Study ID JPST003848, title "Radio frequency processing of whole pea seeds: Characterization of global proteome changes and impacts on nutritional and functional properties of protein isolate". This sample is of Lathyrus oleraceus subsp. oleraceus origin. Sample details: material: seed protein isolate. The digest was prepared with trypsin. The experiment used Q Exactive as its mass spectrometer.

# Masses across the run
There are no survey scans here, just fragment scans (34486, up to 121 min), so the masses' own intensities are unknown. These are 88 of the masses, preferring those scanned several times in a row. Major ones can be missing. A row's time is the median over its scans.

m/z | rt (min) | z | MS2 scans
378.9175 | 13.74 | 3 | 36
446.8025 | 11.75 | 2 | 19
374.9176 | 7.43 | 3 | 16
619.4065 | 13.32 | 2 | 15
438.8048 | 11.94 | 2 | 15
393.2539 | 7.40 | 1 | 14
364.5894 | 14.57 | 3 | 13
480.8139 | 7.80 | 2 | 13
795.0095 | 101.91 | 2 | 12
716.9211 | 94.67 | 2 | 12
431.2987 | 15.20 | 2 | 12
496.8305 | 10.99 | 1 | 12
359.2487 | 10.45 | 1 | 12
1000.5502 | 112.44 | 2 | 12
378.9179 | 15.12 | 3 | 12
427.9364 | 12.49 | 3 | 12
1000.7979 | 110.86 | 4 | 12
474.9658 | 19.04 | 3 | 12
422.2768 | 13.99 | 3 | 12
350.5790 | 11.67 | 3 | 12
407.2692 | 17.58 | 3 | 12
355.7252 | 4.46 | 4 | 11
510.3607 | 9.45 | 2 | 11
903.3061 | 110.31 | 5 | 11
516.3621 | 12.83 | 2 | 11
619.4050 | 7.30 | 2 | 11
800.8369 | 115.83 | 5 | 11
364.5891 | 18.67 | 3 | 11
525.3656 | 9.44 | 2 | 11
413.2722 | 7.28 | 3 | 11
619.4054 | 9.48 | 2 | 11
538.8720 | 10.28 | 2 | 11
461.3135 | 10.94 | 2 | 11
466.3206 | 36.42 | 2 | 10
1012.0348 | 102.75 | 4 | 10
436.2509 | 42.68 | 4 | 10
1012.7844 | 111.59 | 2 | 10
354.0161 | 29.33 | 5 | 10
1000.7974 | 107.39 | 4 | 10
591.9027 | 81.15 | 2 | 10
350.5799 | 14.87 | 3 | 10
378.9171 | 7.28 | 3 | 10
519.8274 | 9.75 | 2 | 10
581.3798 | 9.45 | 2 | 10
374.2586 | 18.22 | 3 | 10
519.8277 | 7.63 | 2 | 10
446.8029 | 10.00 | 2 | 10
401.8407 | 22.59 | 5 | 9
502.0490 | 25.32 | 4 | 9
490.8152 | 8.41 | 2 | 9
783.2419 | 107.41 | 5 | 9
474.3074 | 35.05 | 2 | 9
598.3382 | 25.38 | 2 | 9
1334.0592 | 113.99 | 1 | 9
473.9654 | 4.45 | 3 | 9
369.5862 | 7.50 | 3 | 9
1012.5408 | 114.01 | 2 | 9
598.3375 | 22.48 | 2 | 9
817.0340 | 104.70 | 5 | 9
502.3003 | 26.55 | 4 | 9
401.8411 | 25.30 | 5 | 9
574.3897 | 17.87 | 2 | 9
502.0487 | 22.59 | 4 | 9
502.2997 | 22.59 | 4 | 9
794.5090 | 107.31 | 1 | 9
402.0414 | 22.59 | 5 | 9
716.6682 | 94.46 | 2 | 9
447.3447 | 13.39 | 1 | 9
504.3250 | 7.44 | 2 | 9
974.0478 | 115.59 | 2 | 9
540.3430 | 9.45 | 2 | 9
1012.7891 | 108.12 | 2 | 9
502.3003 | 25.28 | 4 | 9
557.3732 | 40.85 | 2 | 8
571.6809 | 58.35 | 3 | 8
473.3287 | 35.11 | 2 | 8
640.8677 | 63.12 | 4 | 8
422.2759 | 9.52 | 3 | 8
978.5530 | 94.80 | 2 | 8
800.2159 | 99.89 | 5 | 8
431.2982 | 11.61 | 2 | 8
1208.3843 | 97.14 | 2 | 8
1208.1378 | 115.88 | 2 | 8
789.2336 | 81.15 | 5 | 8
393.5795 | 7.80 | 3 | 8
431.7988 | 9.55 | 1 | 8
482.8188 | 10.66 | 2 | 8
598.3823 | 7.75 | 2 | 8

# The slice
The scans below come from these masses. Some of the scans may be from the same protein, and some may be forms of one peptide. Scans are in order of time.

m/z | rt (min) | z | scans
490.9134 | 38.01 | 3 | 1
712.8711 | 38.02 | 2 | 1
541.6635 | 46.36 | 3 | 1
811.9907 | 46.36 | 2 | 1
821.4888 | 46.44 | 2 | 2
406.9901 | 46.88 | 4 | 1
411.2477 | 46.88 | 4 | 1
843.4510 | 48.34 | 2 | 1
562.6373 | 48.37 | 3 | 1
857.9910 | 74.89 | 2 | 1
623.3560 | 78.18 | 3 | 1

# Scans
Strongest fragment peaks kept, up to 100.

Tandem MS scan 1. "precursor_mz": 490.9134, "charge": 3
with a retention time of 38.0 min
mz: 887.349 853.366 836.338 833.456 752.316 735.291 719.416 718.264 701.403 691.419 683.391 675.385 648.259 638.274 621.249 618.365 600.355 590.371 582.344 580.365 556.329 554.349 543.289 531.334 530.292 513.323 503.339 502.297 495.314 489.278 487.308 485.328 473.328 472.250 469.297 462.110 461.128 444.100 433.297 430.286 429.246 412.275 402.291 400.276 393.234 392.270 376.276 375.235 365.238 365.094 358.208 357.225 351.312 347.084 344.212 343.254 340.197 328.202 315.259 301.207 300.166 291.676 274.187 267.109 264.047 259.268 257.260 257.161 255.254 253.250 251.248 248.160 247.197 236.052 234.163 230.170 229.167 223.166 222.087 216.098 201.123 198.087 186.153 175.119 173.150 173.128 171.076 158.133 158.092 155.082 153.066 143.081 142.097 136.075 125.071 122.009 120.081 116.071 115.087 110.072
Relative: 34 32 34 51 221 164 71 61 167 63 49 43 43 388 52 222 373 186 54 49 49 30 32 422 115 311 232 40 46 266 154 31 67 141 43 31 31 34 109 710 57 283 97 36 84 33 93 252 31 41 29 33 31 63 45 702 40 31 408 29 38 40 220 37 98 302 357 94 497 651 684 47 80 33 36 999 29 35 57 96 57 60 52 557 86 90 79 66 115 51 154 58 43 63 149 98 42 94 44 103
Sequences that fit:
#1 [+229.1629]-ISTSTNC[+45.9877]NTVR (prob. 0.90)
Source protein: Non-specific lipid-transfer protein 1 (A0A161AT60)
Fragment matches:
m/z 158.092: y1-17
m/z 173.128: int TV-28
m/z 175.119: y1
m/z 198.087: int TN-18
m/z 201.123: int TV
m/z 216.098: int TN
m/z 230.170: cleaved tag
m/z 236.052: int NC[+45.9877]-28
m/z 257.161: y2-17
m/z 264.047: int NC[+45.9877]
m/z 274.187: y2
m/z 315.259: a1
m/z 343.254: b1
m/z 347.084: int TNC[+45.9877]-18
m/z 357.225: y3-18
m/z 358.208: y3-17
m/z 365.094: int TNC[+45.9877]
m/z 375.235: y3
m/z 402.291: a2
m/z 412.275: b2-18
m/z 430.286: b2
m/z 472.250: y4-17
m/z 489.278: y4
m/z 503.339: a3
m/z 513.323: b3-18
m/z 531.334: b3
m/z 590.371: a4
m/z 600.355: b4-18
m/z 618.365: b4
m/z 621.249: y5-17
m/z 638.274: y5
m/z 691.419: a5
m/z 701.403: b5-18
m/z 719.416: b5
m/z 735.291: y6-17
m/z 752.316: y6
m/z 833.456: b6
m/z 836.338: y7-17
m/z 853.366: y7

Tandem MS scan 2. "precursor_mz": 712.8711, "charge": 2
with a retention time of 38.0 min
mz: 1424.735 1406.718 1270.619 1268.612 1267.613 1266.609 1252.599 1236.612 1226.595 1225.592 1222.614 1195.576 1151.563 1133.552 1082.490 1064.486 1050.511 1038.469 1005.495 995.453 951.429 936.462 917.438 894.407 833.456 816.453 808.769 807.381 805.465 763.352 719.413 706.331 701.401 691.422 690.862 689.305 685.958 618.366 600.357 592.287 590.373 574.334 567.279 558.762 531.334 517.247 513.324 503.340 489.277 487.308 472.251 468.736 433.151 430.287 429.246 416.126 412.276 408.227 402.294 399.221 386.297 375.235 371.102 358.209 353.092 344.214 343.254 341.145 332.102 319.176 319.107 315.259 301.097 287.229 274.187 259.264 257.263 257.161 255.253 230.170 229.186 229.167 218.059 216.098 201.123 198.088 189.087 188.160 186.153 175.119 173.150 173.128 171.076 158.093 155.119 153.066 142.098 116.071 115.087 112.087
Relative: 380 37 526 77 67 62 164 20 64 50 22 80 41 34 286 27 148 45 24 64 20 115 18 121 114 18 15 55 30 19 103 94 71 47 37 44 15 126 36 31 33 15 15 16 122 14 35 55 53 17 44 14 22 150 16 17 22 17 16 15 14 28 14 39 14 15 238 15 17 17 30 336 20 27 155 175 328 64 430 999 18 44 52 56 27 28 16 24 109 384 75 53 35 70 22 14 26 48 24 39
Against scan 1, this peptide measures about 45.99 Da lighter. The peaks in common include scan 1's b3, b4, b5, b6, y1, y2, y3 and y4. Moved by the same mass: scan 1's y5 to 592.287, y6 to 706.331, y7 to 807.381.
Sequences that fit:
#1 [+229.1629]-ISTSTNCNTVR (prob. 0.90)
Source protein: Non-specific lipid-transfer protein 1 (A0A161AT60)
Fragment matches:
m/z 112.087: immonium R-17
m/z 158.093: y1-17
m/z 171.076: int ST-18
m/z 173.128: int TV-28
m/z 175.119: y1
m/z 189.087: int ST
m/z 198.088: int TN-18
m/z 201.123: int TV
m/z 216.098: int TN
m/z 218.059: int NC
m/z 230.170: cleaved tag
m/z 257.161: y2-17
m/z 274.187: y2
m/z 301.097: int TNC-18
m/z 315.259: a1
m/z 319.107: int TNC
m/z 332.102: int NCN
m/z 343.254: b1
m/z 358.209: y3-17
m/z 375.235: y3
m/z 402.294: a2
m/z 412.276: b2-18
m/z 430.287: b2
m/z 433.151: int TNCN
m/z 472.251: y4-17
m/z 489.277: y4
m/z 503.340: a3
m/z 513.324: b3-18
m/z 531.334: b3
m/z 590.373: a4
m/z 592.287: y5
m/z 600.357: b4-18
m/z 618.366: b4
m/z 689.305: y6-17
m/z 691.422: a5
m/z 701.401: b5-18
m/z 706.331: y6
m/z 719.413: b5
m/z 805.465: a6
m/z 807.381: y7
m/z 833.456: b6
m/z 894.407: y8
m/z 936.462: b7
m/z 995.453: y9
m/z 1050.511: b8
m/z 1064.486: y10-18
m/z 1082.490: y10
m/z 1133.552: b9-18
m/z 1151.563: b9
m/z 1424.735: precursor

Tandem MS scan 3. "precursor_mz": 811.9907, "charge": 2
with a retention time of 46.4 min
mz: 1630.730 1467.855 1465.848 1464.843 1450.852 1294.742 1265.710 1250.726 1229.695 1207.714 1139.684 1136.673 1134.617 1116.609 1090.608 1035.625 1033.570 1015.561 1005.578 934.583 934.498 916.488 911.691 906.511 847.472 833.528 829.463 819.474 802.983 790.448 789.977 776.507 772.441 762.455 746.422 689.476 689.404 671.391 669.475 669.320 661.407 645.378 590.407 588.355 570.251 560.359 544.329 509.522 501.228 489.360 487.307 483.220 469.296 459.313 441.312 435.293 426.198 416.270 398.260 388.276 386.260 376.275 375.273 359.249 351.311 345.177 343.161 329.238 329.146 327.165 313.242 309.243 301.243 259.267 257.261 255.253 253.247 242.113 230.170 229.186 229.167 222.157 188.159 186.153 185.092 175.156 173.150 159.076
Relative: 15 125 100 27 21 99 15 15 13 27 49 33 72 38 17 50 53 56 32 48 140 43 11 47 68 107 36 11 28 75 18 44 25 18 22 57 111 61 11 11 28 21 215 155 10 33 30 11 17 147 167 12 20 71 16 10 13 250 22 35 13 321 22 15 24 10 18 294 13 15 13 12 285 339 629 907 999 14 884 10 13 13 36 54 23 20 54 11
Sequences that fit:
#1 [+229.1629]-VSATTTGSVTLK[+229.1629] (prob. 0.99)
Source protein: argininosuccinate synthase (KIW84_054050, A0A9D4WWL8)
Fragment matches:
m/z 159.076: int SA
m/z 230.170: cleaved tag
m/z 301.243: a1
m/z 329.238: b1
m/z 345.177: int TGSV
m/z 359.249: y1-17
m/z 376.275: y1
m/z 388.276: a2
m/z 398.260: b2-18
m/z 416.270: b2
m/z 459.313: a3
m/z 469.296: b3-18
m/z 487.307: b3
m/z 489.360: y2
m/z 560.359: a4
m/z 588.355: b4
m/z 590.407: y3
m/z 661.407: a5
m/z 671.391: b5-18
m/z 689.404: b5
m/z 689.476: y4
m/z 762.455: a6
m/z 772.441: b6-18
m/z 776.507: y5
m/z 790.448: b6
m/z 802.983: precursor-18^2
m/z 819.474: a7
m/z 829.463: b7-18
m/z 833.528: y6
m/z 847.472: b7
m/z 906.511: a8
m/z 916.488: b8-18
m/z 934.498: b8
m/z 934.583: y7
m/z 1005.578: a9
m/z 1015.561: b9-18
m/z 1033.570: b9
m/z 1035.625: y8
m/z 1116.609: b10-18
m/z 1134.617: b10
m/z 1136.673: y9
m/z 1207.714: y10
m/z 1229.695: b11-18
m/z 1294.742: y11

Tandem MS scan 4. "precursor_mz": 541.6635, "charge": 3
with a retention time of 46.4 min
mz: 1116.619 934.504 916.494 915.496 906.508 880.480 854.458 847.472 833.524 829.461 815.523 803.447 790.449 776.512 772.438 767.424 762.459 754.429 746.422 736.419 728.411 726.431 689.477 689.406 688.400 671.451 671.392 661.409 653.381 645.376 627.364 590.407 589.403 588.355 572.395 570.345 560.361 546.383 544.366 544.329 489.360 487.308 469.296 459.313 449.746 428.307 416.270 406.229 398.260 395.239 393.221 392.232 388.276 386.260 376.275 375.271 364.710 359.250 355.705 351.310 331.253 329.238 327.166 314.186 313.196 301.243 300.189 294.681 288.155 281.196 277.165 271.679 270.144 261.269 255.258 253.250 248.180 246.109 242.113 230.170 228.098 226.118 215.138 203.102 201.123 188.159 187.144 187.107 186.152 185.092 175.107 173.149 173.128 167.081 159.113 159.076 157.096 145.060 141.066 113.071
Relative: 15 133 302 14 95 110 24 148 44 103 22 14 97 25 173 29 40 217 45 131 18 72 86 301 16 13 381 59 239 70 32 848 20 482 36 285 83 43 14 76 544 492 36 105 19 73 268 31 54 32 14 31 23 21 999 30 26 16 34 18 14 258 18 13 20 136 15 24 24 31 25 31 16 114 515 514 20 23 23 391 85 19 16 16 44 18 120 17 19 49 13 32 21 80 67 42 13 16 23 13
The same neutral mass as scan 3, in a different charge state and at about the same time. Recurring here: scan 3's b7, b8, y1, y2, y3, y4, y5 and y6.
Sequences that fit:
#1 [+229.1629]-VSATTTGSVTLK[+229.1629] (prob. 0.99)
Source protein: argininosuccinate synthase (KIW84_054050, A0A9D4WWL8)
Fragment matches:
m/z 141.066: int SA-18
m/z 145.060: int GS
m/z 159.076: int SA
m/z 159.113: int SV-28
m/z 173.128: int VT-28
m/z 175.107: int TT-28
m/z 185.092: int TT-18
m/z 187.107: int SV
m/z 187.144: int TL-28
m/z 201.123: int VT
m/z 203.102: int TT
m/z 215.138: int TL
m/z 228.098: int TGS-18
m/z 230.170: cleaved tag
m/z 246.109: int TGS
m/z 270.144: int SVT-18
m/z 288.155: int SVT
m/z 301.243: a1
m/z 329.238: b1
m/z 359.250: y1-17
m/z 376.275: y1
m/z 388.276: a2
m/z 398.260: b2-18
m/z 416.270: b2
m/z 459.313: a3
m/z 469.296: b3-18
m/z 487.308: b3
m/z 489.360: y2
m/z 560.361: a4
m/z 570.345: b4-18
m/z 572.395: y3-18
m/z 588.355: b4
m/z 590.407: y3
m/z 661.409: a5
m/z 671.392: b5-18
m/z 689.406: b5
m/z 689.477: y4
m/z 762.459: a6
m/z 772.438: b6-18
m/z 776.512: y5
m/z 790.449: b6
m/z 815.523: y6-18
m/z 829.461: b7-18
m/z 833.524: y6
m/z 847.472: b7
m/z 906.508: a8
m/z 916.494: b8-18
m/z 934.504: b8
m/z 1116.619: b10-18

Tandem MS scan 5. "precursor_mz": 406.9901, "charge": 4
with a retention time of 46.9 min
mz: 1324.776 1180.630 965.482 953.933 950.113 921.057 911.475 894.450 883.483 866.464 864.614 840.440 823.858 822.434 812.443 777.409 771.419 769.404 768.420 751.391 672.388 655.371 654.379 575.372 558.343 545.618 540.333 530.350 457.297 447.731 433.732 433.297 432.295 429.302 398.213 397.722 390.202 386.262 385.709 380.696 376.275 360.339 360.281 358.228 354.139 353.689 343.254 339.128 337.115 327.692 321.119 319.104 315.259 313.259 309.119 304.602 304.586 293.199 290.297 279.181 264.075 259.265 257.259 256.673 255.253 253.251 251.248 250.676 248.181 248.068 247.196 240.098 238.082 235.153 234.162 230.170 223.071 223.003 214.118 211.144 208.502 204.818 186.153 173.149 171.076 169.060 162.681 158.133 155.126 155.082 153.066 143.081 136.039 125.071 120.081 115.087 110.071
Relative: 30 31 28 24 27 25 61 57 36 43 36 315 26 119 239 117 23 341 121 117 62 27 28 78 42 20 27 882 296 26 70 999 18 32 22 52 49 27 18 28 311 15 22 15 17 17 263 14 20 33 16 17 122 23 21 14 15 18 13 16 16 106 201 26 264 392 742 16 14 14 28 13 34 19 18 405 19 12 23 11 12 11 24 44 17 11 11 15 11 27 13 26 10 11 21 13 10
Sequences that fit:
#1 [+229.1629]-LNTNN[-17.0265]AAALPGK[+229.1629] (prob. 0.75)
Source protein: Non-specific lipid-transfer protein 1 (A0A161AT60), if the peptide is right
Fragment matches:
m/z 115.087: int AA-28
m/z 143.081: int AA
m/z 155.082: int PG
m/z 169.060: int N[-17.0265]A
m/z 211.144: int LP
m/z 214.118: int AAA
m/z 230.170: cleaved tag
m/z 240.098: int N[-17.0265]AA
m/z 315.259: a1
m/z 343.254: b1
m/z 354.139: int NN[-17.0265]AA
m/z 376.275: y1
m/z 429.302: a2
m/z 433.297: y2
m/z 457.297: b2
m/z 530.350: y3
m/z 540.333: b3-18
m/z 558.343: b3
m/z 654.379: b4-18
m/z 672.388: b4
m/z 751.391: b5-18
m/z 769.404: b5
m/z 812.443: a6
m/z 822.434: b6-18
m/z 840.440: b6
m/z 883.483: a7
m/z 894.450: b7-17
m/z 911.475: b7
m/z 965.482: b8-17

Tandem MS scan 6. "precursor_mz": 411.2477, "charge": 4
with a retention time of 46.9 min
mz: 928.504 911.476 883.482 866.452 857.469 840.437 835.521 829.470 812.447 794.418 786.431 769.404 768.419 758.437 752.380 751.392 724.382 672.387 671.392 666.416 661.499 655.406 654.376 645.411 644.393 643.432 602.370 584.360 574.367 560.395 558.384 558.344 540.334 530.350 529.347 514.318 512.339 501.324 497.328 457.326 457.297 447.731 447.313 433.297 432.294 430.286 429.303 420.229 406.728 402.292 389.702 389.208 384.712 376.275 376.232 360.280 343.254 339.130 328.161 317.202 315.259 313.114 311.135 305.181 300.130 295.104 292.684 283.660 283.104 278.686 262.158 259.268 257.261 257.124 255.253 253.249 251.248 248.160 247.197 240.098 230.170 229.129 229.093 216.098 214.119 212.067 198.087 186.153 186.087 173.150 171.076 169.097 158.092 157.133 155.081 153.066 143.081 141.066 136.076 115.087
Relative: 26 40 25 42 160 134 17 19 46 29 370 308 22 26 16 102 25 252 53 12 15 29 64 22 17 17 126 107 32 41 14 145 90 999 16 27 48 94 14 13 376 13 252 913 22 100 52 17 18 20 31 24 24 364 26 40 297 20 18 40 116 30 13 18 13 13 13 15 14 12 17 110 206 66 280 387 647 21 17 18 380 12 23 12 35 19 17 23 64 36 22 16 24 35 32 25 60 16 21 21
Sequences that fit:
#1 [+229.1629]-LNTNNAAALPGK[+229.1629] (prob. 0.99)
Source protein: Non-specific lipid-transfer protein 1 (A0A161AT60)
Fragment matches:
m/z 115.087: int AA-28
m/z 143.081: int AA
m/z 155.081: int PG
m/z 158.092: int NA-28
m/z 186.087: int NA
m/z 198.087: int NT-18
m/z 214.119: int AAA
m/z 216.098: int NT
m/z 229.093: int NN
m/z 230.170: cleaved tag
m/z 257.124: int NAA
m/z 300.130: int NNA
m/z 315.259: a1
m/z 328.161: int NAAA
m/z 343.254: b1
m/z 376.275: y1
m/z 429.303: a2
m/z 433.297: y2
m/z 457.297: b2
m/z 512.339: y3-18
m/z 530.350: y3
m/z 540.334: b3-18
m/z 558.344: b3
m/z 643.432: y4
m/z 644.393: a4
m/z 654.376: b4-18
m/z 672.387: b4
m/z 758.437: a5
m/z 768.419: b5-18
m/z 769.404: b5-17
m/z 786.431: b5
m/z 829.470: a6
m/z 840.437: b6-17
m/z 857.469: b6
m/z 911.476: b7-17
m/z 928.504: b7

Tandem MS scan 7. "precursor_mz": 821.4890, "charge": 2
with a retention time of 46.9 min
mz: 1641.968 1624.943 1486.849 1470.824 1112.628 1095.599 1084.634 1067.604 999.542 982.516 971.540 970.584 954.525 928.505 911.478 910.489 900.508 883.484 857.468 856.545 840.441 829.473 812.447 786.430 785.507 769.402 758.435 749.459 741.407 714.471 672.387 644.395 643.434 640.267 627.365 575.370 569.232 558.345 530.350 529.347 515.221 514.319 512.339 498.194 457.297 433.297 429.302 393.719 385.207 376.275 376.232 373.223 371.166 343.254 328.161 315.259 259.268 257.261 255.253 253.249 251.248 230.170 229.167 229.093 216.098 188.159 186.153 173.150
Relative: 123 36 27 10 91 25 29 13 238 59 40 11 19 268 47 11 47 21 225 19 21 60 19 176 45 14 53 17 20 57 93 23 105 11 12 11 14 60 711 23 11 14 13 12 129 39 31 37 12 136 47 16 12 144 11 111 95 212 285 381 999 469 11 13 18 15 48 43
Same neutral mass as scan 6, in a different charge state and at about the same time. Recurring here: scan 6's b4, b5, b6, b7, y1, y2, y3 and y4.
Sequences that fit:
#1 [+229.1629]-LNTNNAAALPGK[+229.1629] (prob. 0.99)
Source protein: Non-specific lipid-transfer protein 1 (A0A161AT60)
Fragment matches:
m/z 216.098: int NT
m/z 229.093: int NN
m/z 230.170: cleaved tag
m/z 315.259: a1
m/z 328.161: int NAAA
m/z 343.254: b1
m/z 371.166: int NNAA
m/z 376.275: y1
m/z 429.302: a2
m/z 433.297: y2
m/z 457.297: b2
m/z 512.339: y3-18
m/z 530.350: y3
m/z 558.345: b3
m/z 643.434: y4
m/z 644.395: a4
m/z 672.387: b4
m/z 714.471: y5
m/z 758.435: a5
m/z 769.402: b5-17
m/z 785.507: y6
m/z 786.430: b5
m/z 829.473: a6
m/z 840.441: b6-17
m/z 856.545: y7
m/z 857.468: b6
m/z 900.508: a7
m/z 910.489: b7-18
m/z 911.478: b7-17
m/z 928.505: b7
m/z 970.584: y8
m/z 971.540: a8
m/z 982.516: b8-17
m/z 999.542: b8
m/z 1067.604: y9-17
m/z 1084.634: y9
m/z 1095.599: b9-17
m/z 1112.628: b9
m/z 1641.968: precursor

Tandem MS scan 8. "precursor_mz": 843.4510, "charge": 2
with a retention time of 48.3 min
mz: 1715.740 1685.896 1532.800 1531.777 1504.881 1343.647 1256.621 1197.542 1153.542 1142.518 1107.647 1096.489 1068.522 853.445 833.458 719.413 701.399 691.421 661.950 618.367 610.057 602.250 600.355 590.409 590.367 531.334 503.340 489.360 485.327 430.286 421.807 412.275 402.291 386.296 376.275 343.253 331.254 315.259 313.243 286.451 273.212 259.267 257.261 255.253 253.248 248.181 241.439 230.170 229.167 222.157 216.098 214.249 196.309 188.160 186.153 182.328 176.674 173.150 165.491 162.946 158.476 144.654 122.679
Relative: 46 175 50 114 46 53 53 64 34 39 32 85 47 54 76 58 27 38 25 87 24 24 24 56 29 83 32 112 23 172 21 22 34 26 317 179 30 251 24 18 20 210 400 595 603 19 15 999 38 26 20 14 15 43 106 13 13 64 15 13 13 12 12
Sequences that fit:
#1 [+229.1629]-ISTSTNC[+45.9877]NTIK[+229.1629] (prob. 0.90)
Source protein: a variant or close relative of Non-specific lipid-transfer protein 1 (A0A161AT60)
Fragment matches:
m/z 230.170: cleaved tag
m/z 315.259: a1
m/z 343.253: b1
m/z 376.275: y1
m/z 402.291: a2
m/z 412.275: b2-18
m/z 430.286: b2
m/z 489.360: y2
m/z 503.340: a3
m/z 531.334: b3
m/z 590.367: a4
m/z 590.409: y3
m/z 600.355: b4-18
m/z 618.367: b4
m/z 691.421: a5
m/z 701.399: b5-18
m/z 719.413: b5
m/z 833.458: b6
m/z 853.445: y5
m/z 1096.489: b8
m/z 1197.542: b9
m/z 1256.621: y9
m/z 1343.647: y10
m/z 1685.896: precursor

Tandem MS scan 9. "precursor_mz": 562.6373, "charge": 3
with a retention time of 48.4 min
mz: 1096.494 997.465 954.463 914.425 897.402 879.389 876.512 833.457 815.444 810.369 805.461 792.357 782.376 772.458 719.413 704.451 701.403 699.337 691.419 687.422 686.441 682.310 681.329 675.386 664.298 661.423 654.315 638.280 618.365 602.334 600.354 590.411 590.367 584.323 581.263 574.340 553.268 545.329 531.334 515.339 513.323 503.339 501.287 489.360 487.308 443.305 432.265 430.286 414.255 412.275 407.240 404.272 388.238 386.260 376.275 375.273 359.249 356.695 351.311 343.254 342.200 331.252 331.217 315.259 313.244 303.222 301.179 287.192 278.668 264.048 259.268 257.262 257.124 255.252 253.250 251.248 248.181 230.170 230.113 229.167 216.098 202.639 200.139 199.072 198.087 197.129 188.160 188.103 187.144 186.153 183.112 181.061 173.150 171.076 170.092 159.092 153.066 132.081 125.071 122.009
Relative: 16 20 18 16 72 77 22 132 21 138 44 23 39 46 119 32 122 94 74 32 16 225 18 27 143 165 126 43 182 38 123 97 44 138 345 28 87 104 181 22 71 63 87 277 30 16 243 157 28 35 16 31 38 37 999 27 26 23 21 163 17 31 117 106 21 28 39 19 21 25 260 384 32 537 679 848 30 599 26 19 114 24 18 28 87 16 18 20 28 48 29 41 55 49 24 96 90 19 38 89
The same neutral mass as scan 8, at another charge and at about the same time. The peaks in common include scan 8's b3, b4, b5, b6, b8, y1, y2 and y3.
Sequences that fit:
#1 [+229.1629]-ISTSTNC[+45.9877]NTIK[+229.1629] (prob. 0.90)
Source protein: a variant or close relative of Non-specific lipid-transfer protein 1 (A0A161AT60)
Fragment matches:
m/z 230.170: cleaved tag
m/z 287.192: y3-17^2
m/z 315.259: a1
m/z 343.254: b1
m/z 359.249: y1-17
m/z 376.275: y1
m/z 412.275: b2-18
m/z 430.286: b2
m/z 489.360: y2
m/z 503.339: a3
m/z 513.323: b3-18
m/z 531.334: b3
m/z 590.367: a4
m/z 590.411: y3
m/z 600.354: b4-18
m/z 618.365: b4
m/z 686.441: y4-18
m/z 687.422: y4-17
m/z 691.419: a5
m/z 701.403: b5-18
m/z 704.451: y4
m/z 719.413: b5
m/z 805.461: a6
m/z 815.444: b6-18
m/z 833.457: b6
m/z 1096.494: b8

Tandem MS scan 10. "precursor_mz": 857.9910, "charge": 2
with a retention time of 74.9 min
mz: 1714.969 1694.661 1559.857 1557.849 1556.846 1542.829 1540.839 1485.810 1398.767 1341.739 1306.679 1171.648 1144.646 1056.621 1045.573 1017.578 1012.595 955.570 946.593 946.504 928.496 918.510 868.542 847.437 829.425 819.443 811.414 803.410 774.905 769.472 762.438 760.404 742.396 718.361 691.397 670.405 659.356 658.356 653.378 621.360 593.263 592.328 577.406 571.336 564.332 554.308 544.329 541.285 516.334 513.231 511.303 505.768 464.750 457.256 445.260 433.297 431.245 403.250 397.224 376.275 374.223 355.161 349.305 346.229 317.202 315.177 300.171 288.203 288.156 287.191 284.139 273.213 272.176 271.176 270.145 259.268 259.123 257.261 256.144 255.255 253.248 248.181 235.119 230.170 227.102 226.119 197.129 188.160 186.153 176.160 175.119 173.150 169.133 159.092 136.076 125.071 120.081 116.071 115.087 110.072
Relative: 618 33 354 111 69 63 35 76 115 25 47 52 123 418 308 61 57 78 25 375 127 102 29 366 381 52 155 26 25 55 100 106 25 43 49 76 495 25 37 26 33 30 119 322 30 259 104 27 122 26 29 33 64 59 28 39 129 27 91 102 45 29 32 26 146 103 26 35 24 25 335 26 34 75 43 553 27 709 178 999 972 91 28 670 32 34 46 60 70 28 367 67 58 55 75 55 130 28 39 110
Sequences that fit:
#1 [+229.1629]-SGGLDTSVVVPWLR (prob. 0.99)
Source protein: argininosuccinate synthase (KIW84_054050, A0A9D4WWL8)
Fragment matches:
m/z 159.092: immonium W
m/z 175.119: y1
m/z 230.170: cleaved tag
m/z 270.145: int TSV-18
m/z 271.176: y2-17
m/z 288.156: int TSV
m/z 288.203: y2
m/z 317.202: b1
m/z 346.229: a2
m/z 374.223: b2
m/z 397.224: int PWL
m/z 403.250: a3
m/z 431.245: b3
m/z 457.256: y3-17
m/z 516.334: a4
m/z 544.329: b4
m/z 554.308: y4-17
m/z 571.336: y4
m/z 653.378: y5-17
m/z 659.356: b5
m/z 670.405: y5
m/z 742.396: b6-18
m/z 760.404: b6
m/z 769.472: y6
m/z 819.443: a7
m/z 829.425: b7-18
m/z 847.437: b7
m/z 868.542: y7
m/z 918.510: a8
m/z 928.496: b8-18
m/z 946.504: b8
m/z 955.570: y8
m/z 1017.578: a9
m/z 1045.573: b9
m/z 1056.621: y9
m/z 1144.646: b10
m/z 1171.648: y10
m/z 1398.767: y13
m/z 1714.969: precursor

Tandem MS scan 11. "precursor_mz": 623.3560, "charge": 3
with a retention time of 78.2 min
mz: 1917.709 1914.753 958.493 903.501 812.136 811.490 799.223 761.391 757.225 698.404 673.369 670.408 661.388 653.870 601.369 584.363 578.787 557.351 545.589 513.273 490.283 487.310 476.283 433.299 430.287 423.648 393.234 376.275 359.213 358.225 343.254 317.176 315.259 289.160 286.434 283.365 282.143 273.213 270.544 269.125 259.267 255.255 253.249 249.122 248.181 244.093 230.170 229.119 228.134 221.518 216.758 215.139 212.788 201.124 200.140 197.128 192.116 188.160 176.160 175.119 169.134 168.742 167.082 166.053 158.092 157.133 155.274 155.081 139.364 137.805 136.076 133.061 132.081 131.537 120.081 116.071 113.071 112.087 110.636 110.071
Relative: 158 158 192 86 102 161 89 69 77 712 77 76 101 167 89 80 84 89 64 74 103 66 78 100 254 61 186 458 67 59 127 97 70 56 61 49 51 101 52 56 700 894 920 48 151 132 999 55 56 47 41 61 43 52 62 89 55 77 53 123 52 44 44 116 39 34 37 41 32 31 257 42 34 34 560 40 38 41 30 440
Sequences that fit:
#1 [+229.1629]-LSPGNLVAELNEIGGR (prob. 0.98)
Source protein: argininosuccinate synthase (KIW84_054050, A0A9D4WWL8)
Fragment matches:
m/z 112.087: immonium R-17
m/z 158.092: y1-17
m/z 175.119: y1
m/z 230.170: cleaved tag
m/z 289.160: y3
m/z 315.259: a1
m/z 343.254: b1
m/z 430.287: b2
m/z 513.273: y5-18
m/z 584.363: b4
m/z 670.408: a5
m/z 698.404: b5
m/z 811.490: b6
m/z 958.493: y9

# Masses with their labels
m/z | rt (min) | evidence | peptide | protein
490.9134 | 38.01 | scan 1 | [+229.1629]-ISTSTNC[+45.9877]NTVR | Non-specific lipid-transfer protein 1 (A0A161AT60)
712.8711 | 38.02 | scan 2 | [+229.1629]-ISTSTNCNTVR | Non-specific lipid-transfer protein 1 (A0A161AT60)
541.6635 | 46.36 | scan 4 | [+229.1629]-VSATTTGSVTLK[+229.1629] | argininosuccinate synthase (A0A9D4WWL8)
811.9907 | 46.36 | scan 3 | [+229.1629]-VSATTTGSVTLK[+229.1629] | argininosuccinate synthase (A0A9D4WWL8)
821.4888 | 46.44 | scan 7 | [+229.1629]-LNTNNAAALPGK[+229.1629] | Non-specific lipid-transfer protein 1 (A0A161AT60)
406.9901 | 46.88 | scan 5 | [+229.1629]-LNTNN[-17.0265]AAALPGK[+229.1629] (uncertain) | Non-specific lipid-transfer protein 1 (A0A161AT60), if the peptide is right
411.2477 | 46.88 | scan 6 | [+229.1629]-LNTNNAAALPGK[+229.1629] | Non-specific lipid-transfer protein 1 (A0A161AT60)
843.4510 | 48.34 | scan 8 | [+229.1629]-ISTSTNC[+45.9877]NTIK[+229.1629] | a variant or close relative of Non-specific lipid-transfer protein 1 (A0A161AT60)
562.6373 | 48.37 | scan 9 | [+229.1629]-ISTSTNC[+45.9877]NTIK[+229.1629] | a variant or close relative of Non-specific lipid-transfer protein 1 (A0A161AT60)
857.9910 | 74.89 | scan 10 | [+229.1629]-SGGLDTSVVVPWLR | argininosuccinate synthase (A0A9D4WWL8)
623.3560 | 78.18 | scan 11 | [+229.1629]-LSPGNLVAELNEIGGR | argininosuccinate synthase (A0A9D4WWL8)

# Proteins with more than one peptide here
- Scans 1, 2, 6, 7, 8 and 9: 3 peptides of Non-specific lipid-transfer protein 1 (A0A161AT60) or of its close relatives. Scan 5 may belong here too.
- Scans 3, 4, 10 and 11: 3 peptides of argininosuccinate synthase (KIW84_054050, A0A9D4WWL8). These scans cover residues 90-103, 316-331 and 412-423 of its 480 residues.